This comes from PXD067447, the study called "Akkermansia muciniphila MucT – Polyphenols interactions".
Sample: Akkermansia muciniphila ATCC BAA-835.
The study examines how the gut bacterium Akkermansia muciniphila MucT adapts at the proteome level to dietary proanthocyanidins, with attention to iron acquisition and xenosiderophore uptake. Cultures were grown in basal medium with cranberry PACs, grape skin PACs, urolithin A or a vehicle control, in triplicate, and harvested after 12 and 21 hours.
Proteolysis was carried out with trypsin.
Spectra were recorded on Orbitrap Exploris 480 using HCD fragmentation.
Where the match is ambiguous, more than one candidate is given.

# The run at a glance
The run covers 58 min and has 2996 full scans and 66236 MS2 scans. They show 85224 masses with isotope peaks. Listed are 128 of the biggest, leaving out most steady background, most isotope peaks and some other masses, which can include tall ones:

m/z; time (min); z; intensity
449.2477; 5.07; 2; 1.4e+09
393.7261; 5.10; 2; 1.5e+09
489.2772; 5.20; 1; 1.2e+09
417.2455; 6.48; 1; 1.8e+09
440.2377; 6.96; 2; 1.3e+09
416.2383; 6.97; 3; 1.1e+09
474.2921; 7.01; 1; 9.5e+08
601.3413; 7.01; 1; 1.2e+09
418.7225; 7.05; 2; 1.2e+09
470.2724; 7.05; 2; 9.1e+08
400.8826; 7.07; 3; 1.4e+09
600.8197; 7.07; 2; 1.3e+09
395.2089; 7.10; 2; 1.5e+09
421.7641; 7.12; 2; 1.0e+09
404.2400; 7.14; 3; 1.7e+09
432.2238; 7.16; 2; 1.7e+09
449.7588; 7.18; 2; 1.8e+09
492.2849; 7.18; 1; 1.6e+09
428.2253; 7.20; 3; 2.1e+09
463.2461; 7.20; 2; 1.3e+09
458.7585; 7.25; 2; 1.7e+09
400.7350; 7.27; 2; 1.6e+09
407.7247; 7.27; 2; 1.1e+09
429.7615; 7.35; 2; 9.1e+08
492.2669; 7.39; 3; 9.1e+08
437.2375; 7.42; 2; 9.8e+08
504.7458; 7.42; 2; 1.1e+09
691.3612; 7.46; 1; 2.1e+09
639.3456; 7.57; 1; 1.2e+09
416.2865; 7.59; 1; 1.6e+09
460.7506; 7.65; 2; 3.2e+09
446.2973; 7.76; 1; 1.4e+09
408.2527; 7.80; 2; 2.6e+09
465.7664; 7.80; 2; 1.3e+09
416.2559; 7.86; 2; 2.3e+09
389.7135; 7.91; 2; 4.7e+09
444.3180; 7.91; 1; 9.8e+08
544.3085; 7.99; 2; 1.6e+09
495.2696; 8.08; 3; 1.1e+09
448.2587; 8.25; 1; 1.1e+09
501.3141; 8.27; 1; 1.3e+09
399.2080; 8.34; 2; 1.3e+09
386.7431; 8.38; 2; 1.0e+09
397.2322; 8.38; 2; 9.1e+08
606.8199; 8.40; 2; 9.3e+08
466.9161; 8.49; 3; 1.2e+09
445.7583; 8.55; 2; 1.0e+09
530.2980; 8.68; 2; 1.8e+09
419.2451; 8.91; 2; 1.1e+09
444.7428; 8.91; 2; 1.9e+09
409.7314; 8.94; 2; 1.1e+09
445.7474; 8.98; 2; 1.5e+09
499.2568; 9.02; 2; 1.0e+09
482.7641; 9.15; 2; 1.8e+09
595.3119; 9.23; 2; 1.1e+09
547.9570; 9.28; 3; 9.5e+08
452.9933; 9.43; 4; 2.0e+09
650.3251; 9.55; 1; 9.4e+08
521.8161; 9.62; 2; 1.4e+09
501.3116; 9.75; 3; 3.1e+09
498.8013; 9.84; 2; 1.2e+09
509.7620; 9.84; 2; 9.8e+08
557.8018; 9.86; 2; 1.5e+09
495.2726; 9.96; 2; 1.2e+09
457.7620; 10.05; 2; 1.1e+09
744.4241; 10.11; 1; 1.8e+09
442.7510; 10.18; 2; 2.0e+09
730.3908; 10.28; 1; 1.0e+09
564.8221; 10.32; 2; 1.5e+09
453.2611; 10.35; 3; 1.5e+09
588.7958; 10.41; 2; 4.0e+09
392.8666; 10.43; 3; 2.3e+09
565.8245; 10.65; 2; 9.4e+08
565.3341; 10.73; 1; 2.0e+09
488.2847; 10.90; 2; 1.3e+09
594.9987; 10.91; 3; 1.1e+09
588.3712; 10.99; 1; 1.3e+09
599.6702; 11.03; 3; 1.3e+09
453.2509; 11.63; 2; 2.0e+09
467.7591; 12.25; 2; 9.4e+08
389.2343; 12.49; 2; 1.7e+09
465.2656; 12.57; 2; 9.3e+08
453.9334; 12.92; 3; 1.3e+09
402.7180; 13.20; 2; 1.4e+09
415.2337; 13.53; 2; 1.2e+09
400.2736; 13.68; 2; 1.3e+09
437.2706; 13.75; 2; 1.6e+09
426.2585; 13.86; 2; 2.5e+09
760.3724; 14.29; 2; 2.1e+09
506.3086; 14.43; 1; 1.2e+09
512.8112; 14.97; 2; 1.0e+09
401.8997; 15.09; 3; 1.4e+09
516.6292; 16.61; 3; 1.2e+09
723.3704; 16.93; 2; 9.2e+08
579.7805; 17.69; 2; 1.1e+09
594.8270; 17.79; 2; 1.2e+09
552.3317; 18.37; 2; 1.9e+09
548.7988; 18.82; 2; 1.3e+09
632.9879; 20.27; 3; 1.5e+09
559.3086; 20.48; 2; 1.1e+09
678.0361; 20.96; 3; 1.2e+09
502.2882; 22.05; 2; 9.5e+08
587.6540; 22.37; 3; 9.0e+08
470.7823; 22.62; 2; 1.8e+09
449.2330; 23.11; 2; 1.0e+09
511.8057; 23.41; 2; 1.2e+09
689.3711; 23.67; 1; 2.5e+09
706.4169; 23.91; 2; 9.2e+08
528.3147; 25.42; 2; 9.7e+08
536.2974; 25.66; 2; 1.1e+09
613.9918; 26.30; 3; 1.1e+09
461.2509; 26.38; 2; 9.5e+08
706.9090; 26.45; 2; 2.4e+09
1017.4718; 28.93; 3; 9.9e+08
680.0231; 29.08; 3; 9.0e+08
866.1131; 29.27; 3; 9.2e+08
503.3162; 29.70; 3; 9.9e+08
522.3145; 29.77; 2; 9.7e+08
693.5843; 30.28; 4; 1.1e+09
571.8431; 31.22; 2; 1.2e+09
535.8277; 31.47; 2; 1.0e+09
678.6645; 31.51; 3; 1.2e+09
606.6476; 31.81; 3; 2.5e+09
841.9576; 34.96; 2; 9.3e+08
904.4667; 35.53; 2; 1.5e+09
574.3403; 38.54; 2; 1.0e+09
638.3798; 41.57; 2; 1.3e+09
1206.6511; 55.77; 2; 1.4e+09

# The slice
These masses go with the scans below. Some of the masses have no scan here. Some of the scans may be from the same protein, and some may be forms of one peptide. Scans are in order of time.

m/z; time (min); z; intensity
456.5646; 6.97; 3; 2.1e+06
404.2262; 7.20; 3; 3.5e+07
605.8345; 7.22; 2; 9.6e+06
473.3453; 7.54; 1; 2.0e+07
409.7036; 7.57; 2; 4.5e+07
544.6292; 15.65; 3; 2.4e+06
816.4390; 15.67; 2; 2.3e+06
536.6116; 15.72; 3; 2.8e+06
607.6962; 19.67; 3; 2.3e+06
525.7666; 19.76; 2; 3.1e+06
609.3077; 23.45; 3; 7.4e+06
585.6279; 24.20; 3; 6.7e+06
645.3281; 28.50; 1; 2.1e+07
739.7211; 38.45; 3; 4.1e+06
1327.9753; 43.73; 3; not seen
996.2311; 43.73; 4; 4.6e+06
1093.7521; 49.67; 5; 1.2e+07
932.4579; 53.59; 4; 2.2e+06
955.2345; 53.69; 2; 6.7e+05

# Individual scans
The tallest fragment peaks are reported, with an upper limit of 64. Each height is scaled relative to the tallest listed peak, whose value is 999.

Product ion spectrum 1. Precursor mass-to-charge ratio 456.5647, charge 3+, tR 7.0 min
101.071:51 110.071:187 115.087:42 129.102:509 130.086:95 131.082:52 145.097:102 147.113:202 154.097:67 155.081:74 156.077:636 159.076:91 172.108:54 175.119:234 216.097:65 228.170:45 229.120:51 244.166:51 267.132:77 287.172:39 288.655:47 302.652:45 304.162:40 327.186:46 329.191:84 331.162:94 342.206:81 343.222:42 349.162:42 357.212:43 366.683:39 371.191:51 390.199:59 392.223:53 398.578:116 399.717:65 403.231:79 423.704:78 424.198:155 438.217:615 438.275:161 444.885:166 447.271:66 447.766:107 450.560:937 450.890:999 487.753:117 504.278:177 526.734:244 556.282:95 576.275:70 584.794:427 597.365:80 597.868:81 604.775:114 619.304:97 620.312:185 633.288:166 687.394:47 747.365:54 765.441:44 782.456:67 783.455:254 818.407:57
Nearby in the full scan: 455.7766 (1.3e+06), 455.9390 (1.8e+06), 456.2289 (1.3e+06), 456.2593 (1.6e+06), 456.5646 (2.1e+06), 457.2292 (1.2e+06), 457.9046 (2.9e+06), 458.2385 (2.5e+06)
First choice: QAGHRAGADTVER
Match confidence: confident, 99%
Peak annotations: 175.119 y1 +R | 304.162 y2 +E | 403.231 y3 +V | 504.278 y4 +T | 619.304 y5 +D | 747.365 y7 +GA | 818.407 y8 +A | 487.753 y9++ +R | 556.282 y10++ +H | 371.191 y10+++ | 584.794 y11++ +G | 390.199 y11+++ | 620.312 y12++ +A | 576.275 y11-NH3++ | 267.132 b5-NH3++ | 302.652 b6-NH3++ | 331.162 b7-NH3++ | 366.683 b8-NH3++ | 423.704 b9-H2O++ | 424.198 b9-NH3++ | 101.071 a1 | 172.108 a2 | 450.560 precursor-H2O+++ | 450.890 precursor-NH3+++ | 229.120 int. VE | 110.071 immonium H

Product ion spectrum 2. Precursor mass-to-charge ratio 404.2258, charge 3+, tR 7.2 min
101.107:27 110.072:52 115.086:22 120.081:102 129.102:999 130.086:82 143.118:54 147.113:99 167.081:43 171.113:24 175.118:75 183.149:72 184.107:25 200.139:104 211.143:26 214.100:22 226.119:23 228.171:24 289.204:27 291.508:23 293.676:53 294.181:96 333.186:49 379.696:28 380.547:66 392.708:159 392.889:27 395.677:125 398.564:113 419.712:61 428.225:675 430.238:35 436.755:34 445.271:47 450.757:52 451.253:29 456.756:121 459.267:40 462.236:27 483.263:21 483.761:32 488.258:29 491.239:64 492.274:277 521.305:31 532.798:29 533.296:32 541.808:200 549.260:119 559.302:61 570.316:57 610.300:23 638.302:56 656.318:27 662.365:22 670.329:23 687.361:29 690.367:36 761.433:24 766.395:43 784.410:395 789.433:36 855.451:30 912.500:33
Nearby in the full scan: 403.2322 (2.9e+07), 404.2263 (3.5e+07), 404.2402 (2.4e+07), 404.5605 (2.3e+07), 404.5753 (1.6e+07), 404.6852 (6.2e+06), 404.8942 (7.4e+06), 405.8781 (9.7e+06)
First choice: AGVKPGDRPSAR
Match confidence: confident, 99%
Peak annotations: 175.118 y1 +R | 333.186 y3 +SA | 430.238 y4 +P | 293.676 y5++ +R | 379.696 y7++ +GD | 855.451 y8 +P | 428.225 y8++ | 492.274 y9++ +K | 541.808 y10++ +V | 570.316 y11++ +G | 380.547 y11+++ | 483.263 b10++ | 419.712 y8-NH3++ | 483.761 y9-NH3++ | 532.798 y10-H2O++ | 533.296 y10-NH3++ | 200.139 a3 | 101.107 immonium K

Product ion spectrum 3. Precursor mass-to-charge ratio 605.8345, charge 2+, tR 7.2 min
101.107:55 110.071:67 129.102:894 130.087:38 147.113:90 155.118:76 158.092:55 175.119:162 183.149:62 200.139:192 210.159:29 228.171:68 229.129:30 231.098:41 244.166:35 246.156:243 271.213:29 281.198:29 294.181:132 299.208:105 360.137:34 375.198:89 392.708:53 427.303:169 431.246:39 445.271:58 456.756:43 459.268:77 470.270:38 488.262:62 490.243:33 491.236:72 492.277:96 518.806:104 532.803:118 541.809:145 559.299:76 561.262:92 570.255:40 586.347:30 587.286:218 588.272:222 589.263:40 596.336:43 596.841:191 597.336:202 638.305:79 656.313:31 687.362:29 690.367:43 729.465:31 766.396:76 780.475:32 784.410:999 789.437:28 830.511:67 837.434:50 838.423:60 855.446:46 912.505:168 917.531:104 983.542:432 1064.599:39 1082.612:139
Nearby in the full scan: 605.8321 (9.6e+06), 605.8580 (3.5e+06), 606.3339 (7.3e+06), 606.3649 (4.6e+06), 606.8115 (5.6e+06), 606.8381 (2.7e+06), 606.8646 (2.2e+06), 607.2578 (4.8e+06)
Same neutral mass as scan 2, in a different charge state and at about the same time. The peaks in common include that scan's y1, y8, y9++ and y10++.
First choice: AGVKPGDRPSAR
Match confidence: confident, 99%
Peak annotations: 175.119 y1 +R | 246.156 y2 +A | 586.347 y5 +RPS | 855.446 y8 +PGD | 983.542 y9 +K | 492.277 y9++ | 1082.612 y10 +V | 541.809 y10++ | 158.092 y1-NH3 | 229.129 y2-NH3 | 837.434 y8-H2O | 838.423 y8-NH3 | 1064.599 y10-H2O | 532.803 y10-H2O++ | 200.139 a3 | 596.841 precursor-H2O++ | 101.107 immonium K

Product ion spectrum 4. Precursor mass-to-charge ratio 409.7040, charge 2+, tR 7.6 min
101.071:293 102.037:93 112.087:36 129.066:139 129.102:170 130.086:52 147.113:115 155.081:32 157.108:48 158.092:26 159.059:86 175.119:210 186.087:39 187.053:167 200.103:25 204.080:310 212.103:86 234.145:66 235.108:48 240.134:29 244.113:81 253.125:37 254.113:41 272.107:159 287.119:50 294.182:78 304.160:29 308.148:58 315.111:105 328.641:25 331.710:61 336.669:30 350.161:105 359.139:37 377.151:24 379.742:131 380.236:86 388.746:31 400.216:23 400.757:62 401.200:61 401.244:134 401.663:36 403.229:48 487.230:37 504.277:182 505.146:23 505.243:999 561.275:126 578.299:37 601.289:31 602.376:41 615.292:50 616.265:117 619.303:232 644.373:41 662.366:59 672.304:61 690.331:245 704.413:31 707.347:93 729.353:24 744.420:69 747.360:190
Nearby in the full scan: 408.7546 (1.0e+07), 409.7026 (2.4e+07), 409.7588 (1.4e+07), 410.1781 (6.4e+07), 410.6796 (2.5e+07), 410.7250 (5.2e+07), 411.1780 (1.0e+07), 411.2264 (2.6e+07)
Against scan 1, this peptide measures about 549.28 Da lighter. Recurring here: that scan's y1, y2, y3, y4, y5 and y7.
First choice: AGADTVER
Match confidence: confident, 99%
Peak annotations: 175.119 y1 +R | 304.160 y2 +E | 403.229 y3 +V | 504.277 y4 +T | 619.303 y5 +D | 747.360 y7 +GA | 129.066 b2 +AG | 200.103 b3 +A | 157.108 y1-H2O | 158.092 y1-NH3 | 601.289 y5-H2O | 336.669 y6-H2O++ | 729.353 y7-H2O | 101.071 a2 | 112.087 immonium R-NH3

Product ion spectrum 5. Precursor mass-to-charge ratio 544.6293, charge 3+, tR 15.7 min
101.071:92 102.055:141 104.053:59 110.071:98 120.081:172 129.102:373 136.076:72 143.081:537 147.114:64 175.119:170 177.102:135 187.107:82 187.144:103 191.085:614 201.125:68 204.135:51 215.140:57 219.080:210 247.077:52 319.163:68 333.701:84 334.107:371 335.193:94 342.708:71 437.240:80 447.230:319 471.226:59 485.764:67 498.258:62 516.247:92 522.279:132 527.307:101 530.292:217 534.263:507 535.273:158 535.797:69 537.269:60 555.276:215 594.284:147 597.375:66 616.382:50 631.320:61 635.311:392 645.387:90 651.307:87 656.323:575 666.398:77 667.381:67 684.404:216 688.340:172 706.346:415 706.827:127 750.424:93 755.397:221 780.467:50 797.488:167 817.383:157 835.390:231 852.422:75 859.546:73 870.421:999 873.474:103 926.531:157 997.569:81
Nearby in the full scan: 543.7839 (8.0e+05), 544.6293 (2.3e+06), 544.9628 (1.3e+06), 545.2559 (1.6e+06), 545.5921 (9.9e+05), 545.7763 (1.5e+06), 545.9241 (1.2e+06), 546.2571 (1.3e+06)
First choice: KLLQNSLEATSGNTR
Match confidence: confident, 99%
Peak annotations: 175.119 y1 +R | 447.230 y4 +GNT | 534.263 y5 +S | 635.311 y6 +T | 706.346 y7 +A | 835.390 y8 +E | 597.375 b5 | 684.404 b6 +S | 342.708 b6++ | 797.488 b7 +L | 926.531 b8 +E | 997.569 b9 +A | 516.247 y5-H2O | 688.340 y7-H2O | 817.383 y8-H2O | 666.398 b6-H2O | 667.381 b6-NH3 | 333.701 b6-H2O++ | 780.467 b7-NH3 | 101.071 immonium Q | 102.055 immonium E
Likely interfering peptide: SMDVTGYSTK, 2+, precursor 544.75. Ions: 147.114 y1 | 219.080 b2 | 334.107 b3 | 335.193 y3 | 498.258 y4 | 555.276 y5 | 656.323 y6 | 755.397 y7 | 870.421 y8

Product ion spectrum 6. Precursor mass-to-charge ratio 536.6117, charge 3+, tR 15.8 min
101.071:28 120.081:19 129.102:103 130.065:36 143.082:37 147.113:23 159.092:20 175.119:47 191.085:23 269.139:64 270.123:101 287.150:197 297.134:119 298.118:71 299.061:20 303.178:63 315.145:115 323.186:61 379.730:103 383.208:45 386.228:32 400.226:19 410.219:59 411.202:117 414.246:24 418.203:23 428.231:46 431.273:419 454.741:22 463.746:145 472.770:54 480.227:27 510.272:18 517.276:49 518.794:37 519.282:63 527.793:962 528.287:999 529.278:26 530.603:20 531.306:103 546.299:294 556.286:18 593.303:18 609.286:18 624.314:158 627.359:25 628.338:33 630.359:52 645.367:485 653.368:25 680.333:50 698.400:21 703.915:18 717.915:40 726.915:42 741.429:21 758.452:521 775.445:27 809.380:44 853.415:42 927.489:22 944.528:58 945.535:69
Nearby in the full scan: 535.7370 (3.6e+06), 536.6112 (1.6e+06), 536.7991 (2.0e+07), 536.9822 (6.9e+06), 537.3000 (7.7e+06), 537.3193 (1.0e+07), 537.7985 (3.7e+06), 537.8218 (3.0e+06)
First choice: RGETGKGLESLTCTR
Match confidence: fairly confident, 90%
Peak annotations: 175.119 y1 +R | 480.227 y4 +TCT | 593.303 y5 +L | 680.333 y6 +S | 809.380 y7 +E | 400.226 b8++ | 624.314 y12-H2O++ | 556.286 b11-NH3++ | 530.603 precursor-H2O+++
Likely interfering peptide: QWIVDQRK, 2+, precursor 536.80. Ions: 147.113 y1 | 315.145 b2 | 428.231 b3 | 431.273 y3 | 546.299 y4 | 645.367 y5 | 758.452 y6 | 944.528 y7

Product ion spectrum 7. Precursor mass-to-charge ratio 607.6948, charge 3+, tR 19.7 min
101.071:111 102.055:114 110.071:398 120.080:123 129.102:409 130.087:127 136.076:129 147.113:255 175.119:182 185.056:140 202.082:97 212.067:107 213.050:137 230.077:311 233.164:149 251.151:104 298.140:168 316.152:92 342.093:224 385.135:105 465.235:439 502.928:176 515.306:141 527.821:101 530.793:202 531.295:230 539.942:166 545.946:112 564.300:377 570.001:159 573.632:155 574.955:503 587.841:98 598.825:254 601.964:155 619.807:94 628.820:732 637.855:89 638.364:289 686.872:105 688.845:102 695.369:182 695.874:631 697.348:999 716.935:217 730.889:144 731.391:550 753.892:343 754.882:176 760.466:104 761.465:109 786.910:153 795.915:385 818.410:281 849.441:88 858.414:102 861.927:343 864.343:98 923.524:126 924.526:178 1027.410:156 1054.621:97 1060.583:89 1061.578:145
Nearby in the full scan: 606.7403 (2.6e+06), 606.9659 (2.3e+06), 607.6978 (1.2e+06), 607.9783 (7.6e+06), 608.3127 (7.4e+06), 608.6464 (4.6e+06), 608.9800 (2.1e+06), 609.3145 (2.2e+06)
First choice: LFQHLKPQLKEALQK
Match confidence: tentative, 60%
Peak annotations: 147.113 y1 +K | 1054.621 y9 | 527.821 y9++ | 716.935 y12++ +HLK | 570.001 y14+++ +FQ | 129.102 y1-H2O | 130.087 y1-NH3 | 233.164 a2 | 101.071 immonium Q | 102.055 immonium E | 110.071 immonium H | 120.080 immonium F

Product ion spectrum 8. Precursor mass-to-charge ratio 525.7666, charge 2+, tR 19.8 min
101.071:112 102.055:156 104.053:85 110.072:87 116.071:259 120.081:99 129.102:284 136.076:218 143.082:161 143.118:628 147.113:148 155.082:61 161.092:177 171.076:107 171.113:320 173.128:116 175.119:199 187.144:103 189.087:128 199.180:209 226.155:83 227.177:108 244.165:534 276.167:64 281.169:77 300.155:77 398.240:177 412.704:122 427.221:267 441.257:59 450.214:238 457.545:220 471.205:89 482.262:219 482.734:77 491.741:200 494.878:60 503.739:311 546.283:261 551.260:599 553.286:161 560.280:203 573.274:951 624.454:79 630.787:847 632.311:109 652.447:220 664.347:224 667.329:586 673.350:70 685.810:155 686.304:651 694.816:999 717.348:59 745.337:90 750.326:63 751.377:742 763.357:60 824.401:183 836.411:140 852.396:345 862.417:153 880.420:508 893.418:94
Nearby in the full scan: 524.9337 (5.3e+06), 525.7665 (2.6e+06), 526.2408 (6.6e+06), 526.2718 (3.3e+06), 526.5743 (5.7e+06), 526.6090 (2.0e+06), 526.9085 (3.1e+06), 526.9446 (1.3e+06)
First choice: GLESLTC(pam)TR
Match confidence: fairly confident, 90%
Peak annotations: 175.119 y1 +R | 276.167 y2 +T | 450.214 y3 +C(pam) | 551.260 y4 +T | 664.347 y5 +L | 751.377 y6 +S | 880.420 y7 +E | 171.113 b2 +GL | 300.155 b3 +E | 862.417 y7-H2O | 482.262 b5-H2O | 143.118 a2 | 102.055 immonium E

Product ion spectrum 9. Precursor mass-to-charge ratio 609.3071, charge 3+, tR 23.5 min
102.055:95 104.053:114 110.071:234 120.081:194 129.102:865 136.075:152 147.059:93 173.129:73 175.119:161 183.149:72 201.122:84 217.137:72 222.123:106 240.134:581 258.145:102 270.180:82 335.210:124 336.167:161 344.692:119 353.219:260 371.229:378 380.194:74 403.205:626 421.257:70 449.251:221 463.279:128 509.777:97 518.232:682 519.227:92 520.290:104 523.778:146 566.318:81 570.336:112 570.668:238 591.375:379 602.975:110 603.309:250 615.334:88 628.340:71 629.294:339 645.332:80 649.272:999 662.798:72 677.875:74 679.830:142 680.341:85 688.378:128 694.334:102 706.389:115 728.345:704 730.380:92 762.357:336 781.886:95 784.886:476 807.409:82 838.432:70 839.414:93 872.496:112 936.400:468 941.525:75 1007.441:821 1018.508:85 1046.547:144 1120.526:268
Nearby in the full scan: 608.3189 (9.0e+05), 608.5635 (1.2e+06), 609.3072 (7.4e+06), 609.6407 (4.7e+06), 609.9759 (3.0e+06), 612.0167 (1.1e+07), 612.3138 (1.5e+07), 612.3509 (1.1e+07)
First choice: EKLPTHIAC(pam)IMDGNGR
Match confidence: fairly confident, 90%
Peak annotations: 175.119 y1 +R | 403.205 y4 +GNG | 518.232 y5 +D | 649.272 y6 +M | 762.357 y7 +I | 936.400 y8 +C(pam) | 1007.441 y9 +A | 1120.526 y10 +I | 629.294 y11++ +H | 728.345 y13++ +PT | 784.886 y14++ +L | 258.145 b2 +EK | 371.229 b3 +L | 706.389 b6 +PTH | 240.134 b2-H2O | 353.219 b3-H2O | 688.378 b6-H2O | 344.692 b6-H2O++ | 872.496 b8-H2O | 1046.547 b9-H2O | 523.778 b9-H2O++ | 102.055 a1 | 603.309 precursor-H2O+++ | 336.167 int. PTH | 449.251 int. LPTH | 520.290 int. PTHIA | 694.334 int. PTHIAC(pam) | 104.053 immonium M | 110.071 immonium H

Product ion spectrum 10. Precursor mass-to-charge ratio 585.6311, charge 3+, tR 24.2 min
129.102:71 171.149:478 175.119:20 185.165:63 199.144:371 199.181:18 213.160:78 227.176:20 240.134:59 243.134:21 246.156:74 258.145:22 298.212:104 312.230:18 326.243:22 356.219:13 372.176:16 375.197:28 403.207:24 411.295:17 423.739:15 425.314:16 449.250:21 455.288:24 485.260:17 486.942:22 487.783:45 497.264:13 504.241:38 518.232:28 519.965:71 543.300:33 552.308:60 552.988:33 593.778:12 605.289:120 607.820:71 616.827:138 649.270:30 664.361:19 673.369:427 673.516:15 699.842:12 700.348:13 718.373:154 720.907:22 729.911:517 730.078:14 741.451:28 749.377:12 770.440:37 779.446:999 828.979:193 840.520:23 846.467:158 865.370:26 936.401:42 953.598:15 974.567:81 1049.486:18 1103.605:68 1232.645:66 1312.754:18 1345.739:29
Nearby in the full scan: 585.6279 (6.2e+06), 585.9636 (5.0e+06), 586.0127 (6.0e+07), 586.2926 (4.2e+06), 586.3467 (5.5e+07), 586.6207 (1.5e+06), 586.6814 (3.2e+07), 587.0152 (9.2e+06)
Against scan 9, the neutral mass is about 71.03 Da lighter. The peaks in common include scan 9's b2, y1, y4, y5 and y6. Moved by the same mass, divided by the ion's charge: scan 9's y8 to 865.370, y9 to 936.401, y10 to 1049.486, y11++ to 593.778, y14++ to 749.377.
First choice: EKLPTHIACIMDGNGR
Match confidence: fairly confident, 90%
Peak annotations: 175.119 y1 +R | 403.207 y4 +GNG | 518.232 y5 +D | 649.270 y6 +M | 865.370 y8 +CI | 936.401 y9 +A | 1049.486 y10 +I | 593.778 y11++ +H | 749.377 y14++ +LPT | 258.145 b2 +EK | 497.264 b9++ | 240.134 b2-H2O | 552.308 b5-NH3
Likely interfering peptide: VVVLLEEKKLTEEAR, 3+, precursor 586.01. Ions: 199.144 b2 | 246.156 y2 | 298.212 b3 | 375.197 y3 | 411.295 b4 | 504.241 y4 | 605.289 y5 | 718.373 y6 | 846.467 y7 | 974.567 y8 | 1103.605 y9 | 1232.645 y10 | 1345.739 y11

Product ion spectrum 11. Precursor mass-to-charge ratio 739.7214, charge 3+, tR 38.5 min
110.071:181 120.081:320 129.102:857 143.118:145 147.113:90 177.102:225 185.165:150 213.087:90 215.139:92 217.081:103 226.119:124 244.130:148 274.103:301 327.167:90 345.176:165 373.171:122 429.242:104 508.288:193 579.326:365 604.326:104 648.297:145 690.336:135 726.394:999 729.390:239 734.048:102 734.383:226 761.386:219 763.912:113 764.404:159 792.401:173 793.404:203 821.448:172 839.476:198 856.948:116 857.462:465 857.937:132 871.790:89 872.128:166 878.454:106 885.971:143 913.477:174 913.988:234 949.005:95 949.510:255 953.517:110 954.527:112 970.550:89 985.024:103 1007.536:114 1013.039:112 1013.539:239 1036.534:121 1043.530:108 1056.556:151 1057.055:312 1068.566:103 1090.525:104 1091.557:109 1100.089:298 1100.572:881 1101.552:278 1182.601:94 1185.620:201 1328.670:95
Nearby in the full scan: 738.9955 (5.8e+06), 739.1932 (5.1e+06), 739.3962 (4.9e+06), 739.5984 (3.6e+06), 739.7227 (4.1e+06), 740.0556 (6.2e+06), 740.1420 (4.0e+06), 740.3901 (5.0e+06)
First choice: GFDKEAIKFNNNIFAFVSR
Match confidence: confident, 99%
Peak annotations: 508.288 y4 | 579.326 y5 +A | 726.394 y6 +F | 839.476 y7 +I | 953.517 y8 +N | 1328.670 y11 +FNN | 949.510 y16++ | 648.297 b6 | 761.386 b7 +I | 1036.534 b9 +KF | 177.102 a2 | 734.048 precursor-NH3+++ | 373.171 int. DKE | 120.081 immonium F | 734.383 precursor-NH3+++ isotope | 954.527 y8 isotope

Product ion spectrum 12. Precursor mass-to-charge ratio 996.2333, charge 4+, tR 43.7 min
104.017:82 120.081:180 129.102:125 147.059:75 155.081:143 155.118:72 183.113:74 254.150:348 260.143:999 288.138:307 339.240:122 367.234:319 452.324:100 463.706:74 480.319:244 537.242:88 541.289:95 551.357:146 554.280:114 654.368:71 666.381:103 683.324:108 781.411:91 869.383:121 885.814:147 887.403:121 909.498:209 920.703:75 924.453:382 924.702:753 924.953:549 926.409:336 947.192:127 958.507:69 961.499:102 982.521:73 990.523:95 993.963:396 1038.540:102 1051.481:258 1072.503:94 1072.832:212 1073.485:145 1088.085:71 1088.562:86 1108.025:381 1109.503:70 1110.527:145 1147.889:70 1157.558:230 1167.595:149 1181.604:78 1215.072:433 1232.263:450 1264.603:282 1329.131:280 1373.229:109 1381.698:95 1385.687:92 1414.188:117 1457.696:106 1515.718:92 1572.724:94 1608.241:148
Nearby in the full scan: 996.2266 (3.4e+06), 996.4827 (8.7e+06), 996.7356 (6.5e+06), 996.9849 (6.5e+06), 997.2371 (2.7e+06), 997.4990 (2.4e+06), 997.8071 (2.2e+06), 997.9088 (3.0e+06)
First choice: C(pam)IPGVLLADDSGLEVDVLDGRPGVWSSSFGGEEGNHAR
Match confidence: leaning, 70%
Peak annotations: 554.280 y5 | 683.324 y6 +E | 869.383 y8 +GE | 926.409 y9 +G | 463.706 y9++ | 1073.485 y10 +F | 537.242 y10++ | 887.403 y17++ | 993.963 y19++ +GR | 1051.481 y20++ +D | 1108.025 y21++ +L | 1157.558 y22++ +V | 1215.072 y23++ +D | 1264.603 y24++ +V | 1329.131 y25++ +E | 1385.687 y26++ +L | 1414.188 y27++ +G | 1457.696 y28++ +S | 1572.724 y30++ +DD | 1608.241 y31++ +A | 1072.503 y31+++ | 1147.889 y33+++ +LL | 1232.263 y36+++ +PGV | 924.453 y36++++ | 288.138 b2 +C(pam)I | 541.289 b5 +PGV | 654.368 b6 +L | 147.059 a1 | 260.143 a2 | 155.081 int. PG | 254.150 int. PGV | 367.234 int. IPGV | 480.319 int. PGVLL | 551.357 int. PGVLLA | 120.081 immonium F | 924.702 y36++++ isotope | 924.953 y36++++ 2nd isotope | 1072.832 y31+++ isotope

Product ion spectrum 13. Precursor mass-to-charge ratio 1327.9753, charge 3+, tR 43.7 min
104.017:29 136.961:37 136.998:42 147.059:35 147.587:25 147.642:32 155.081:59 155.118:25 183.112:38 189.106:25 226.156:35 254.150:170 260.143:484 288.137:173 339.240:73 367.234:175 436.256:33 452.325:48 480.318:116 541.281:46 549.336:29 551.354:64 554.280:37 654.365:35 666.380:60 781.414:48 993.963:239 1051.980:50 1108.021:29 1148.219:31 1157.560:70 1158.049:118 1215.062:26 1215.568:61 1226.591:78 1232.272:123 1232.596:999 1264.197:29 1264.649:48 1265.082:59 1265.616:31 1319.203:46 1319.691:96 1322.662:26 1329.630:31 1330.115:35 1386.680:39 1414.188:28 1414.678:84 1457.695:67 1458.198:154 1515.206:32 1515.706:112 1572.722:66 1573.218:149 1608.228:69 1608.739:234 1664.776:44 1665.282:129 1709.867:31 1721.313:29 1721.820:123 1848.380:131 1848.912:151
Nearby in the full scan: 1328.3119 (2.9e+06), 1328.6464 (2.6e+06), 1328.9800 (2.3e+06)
First choice: C(pam)IPGVLLADDSGLEVDVLDGRPGVWSSSFGGEEGNHAR
Match confidence: tentative, 40%
Peak annotations: 554.280 y5 | 993.963 y19++ | 1108.021 y21++ +LD | 1157.560 y22++ +V | 1215.062 y23++ +D | 1414.188 y27++ | 1457.695 y28++ +S | 1515.206 y29++ +D | 1572.722 y30++ +D | 1608.228 y31++ +A | 1664.776 y32++ +L | 1721.313 y33++ +L | 1232.272 y36+++ +PGV | 288.137 b2 +C(pam)I | 541.281 b5 +PGV | 654.365 b6 +L | 147.059 a1 | 260.143 a2 | 254.150 int. PGV | 367.234 int. IPGV | 480.318 int. PGVLL | 551.354 int. PGVLLA | 1215.568 y23++ isotope | 1414.678 y27++ isotope | 1458.198 y28++ isotope | 1573.218 y30++ isotope | 1608.739 y31++ isotope | 1665.282 y32++ isotope

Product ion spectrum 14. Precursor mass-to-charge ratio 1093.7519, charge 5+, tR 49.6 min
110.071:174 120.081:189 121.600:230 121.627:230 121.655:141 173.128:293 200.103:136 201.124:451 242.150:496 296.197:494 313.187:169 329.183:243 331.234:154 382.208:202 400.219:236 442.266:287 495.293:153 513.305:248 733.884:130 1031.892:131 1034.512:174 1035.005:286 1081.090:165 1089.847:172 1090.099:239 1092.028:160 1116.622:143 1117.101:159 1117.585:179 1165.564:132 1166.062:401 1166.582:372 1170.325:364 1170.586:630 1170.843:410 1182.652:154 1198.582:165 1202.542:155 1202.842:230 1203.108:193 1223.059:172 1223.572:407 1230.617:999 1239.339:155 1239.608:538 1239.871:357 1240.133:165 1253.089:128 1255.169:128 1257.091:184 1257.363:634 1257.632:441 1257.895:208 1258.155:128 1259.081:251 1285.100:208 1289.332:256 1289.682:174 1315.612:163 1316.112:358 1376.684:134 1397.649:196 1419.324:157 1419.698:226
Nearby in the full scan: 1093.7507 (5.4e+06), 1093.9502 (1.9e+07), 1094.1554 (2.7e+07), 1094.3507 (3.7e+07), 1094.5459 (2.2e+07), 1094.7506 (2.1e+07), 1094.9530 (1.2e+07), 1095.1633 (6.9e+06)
First choice: no peptide assigned

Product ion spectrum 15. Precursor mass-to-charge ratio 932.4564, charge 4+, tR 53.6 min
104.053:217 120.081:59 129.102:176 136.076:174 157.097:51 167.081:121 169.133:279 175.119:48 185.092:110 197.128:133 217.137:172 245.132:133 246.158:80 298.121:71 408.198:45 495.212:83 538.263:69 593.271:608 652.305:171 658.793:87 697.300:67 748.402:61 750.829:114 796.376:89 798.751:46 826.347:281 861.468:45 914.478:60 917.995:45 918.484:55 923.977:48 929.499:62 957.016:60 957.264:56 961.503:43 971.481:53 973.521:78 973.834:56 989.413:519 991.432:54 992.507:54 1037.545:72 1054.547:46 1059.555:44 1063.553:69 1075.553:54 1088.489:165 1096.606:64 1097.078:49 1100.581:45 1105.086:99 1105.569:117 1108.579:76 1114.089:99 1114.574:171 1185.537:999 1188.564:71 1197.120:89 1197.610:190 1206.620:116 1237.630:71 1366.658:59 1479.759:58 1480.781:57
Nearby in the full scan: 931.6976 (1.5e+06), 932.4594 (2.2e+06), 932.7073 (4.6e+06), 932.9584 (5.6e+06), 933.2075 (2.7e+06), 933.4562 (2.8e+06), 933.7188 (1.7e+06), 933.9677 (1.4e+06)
First choice: no reliable match

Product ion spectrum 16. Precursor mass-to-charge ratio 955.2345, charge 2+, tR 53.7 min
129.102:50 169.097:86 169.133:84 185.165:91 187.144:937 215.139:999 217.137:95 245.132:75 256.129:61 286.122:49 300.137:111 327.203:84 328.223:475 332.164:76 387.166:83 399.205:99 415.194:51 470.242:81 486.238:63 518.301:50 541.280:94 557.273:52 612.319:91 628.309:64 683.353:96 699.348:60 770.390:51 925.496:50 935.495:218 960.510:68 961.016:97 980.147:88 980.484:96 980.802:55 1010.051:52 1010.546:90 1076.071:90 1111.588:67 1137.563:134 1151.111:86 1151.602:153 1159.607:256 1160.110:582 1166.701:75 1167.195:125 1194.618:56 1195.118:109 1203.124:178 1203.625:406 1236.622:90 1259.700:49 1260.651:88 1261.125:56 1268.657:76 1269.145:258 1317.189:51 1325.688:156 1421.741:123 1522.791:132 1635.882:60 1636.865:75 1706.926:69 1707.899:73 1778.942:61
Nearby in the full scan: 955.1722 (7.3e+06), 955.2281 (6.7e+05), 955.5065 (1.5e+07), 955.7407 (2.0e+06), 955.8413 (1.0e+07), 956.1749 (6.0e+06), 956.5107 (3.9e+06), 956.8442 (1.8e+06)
First choice: unknown
Part of the spectrum fits: TLLMSPAMVAAAALTGKVSDAREVFSLN, 3+, precursor 955.17. Ions: 215.139 b2 | 328.223 b3 | 935.495 y8 | 1236.622 y11 | 1421.741 y13 | 1522.791 y14

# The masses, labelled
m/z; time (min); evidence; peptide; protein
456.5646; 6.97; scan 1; QAGHRAGADTVER; Isoprenyl transferase (B2URD3)
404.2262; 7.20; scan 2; AGVKPGDRPSAR; dITP/XTP pyrophosphatase (B2UQQ6)
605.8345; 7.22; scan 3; AGVKPGDRPSAR; dITP/XTP pyrophosphatase (B2UQQ6)
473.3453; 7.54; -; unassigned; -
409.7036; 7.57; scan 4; AGADTVER; Isoprenyl transferase (B2URD3)
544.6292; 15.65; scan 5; KLLQNSLEATSGNTR; Isoprenyl transferase (B2URD3)
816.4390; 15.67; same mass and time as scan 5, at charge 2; KLLQNSLEATSGNTR; Isoprenyl transferase (B2URD3)
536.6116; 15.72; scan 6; RGETGKGLESLTCTR; Acyltransferase 3 (B2UPM9)
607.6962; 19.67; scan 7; LFQHLKPQLKEALQK (uncertain); Acyltransferase 3 (B2UPM9), if the peptide is right
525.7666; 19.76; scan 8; GLESLTC(pam)TR; Acyltransferase 3 (B2UPM9)
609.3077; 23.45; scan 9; EKLPTHIAC(pam)IMDGNGR; Isoprenyl transferase (B2URD3)
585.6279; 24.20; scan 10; EKLPTHIACIMDGNGR; Isoprenyl transferase (B2URD3)
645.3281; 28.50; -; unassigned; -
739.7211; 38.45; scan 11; GFDKEAIKFNNNIFAFVSR; Acyltransferase 3 (B2UPM9)
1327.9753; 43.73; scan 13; C(pam)IPGVLLADDSGLEVDVLDGRPGVWSSSFGGEEGNHAR (only a guess); dITP/XTP pyrophosphatase (B2UQQ6), if the peptide is right
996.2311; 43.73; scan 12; C(pam)IPGVLLADDSGLEVDVLDGRPGVWSSSFGGEEGNHAR (uncertain); dITP/XTP pyrophosphatase (B2UQQ6), if the peptide is right
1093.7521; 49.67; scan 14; unassigned; -
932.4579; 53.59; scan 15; unassigned; -
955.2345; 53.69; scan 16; unassigned; -

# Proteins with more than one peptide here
- Scans 1, 4, 5, 9 and 10: 4 peptides of Isoprenyl transferase (Amuc_1193, B2URD3). These scans cover residues 7-22, 32-44 and 114-128 of its 238 residues.
- Scans 6, 8 and 11: 3 peptides of Acyltransferase 3 (Amuc_2098, B2UPM9). These scans cover residues 398-416 and 584-598 of its 682 residues. Scan 7 may belong here too.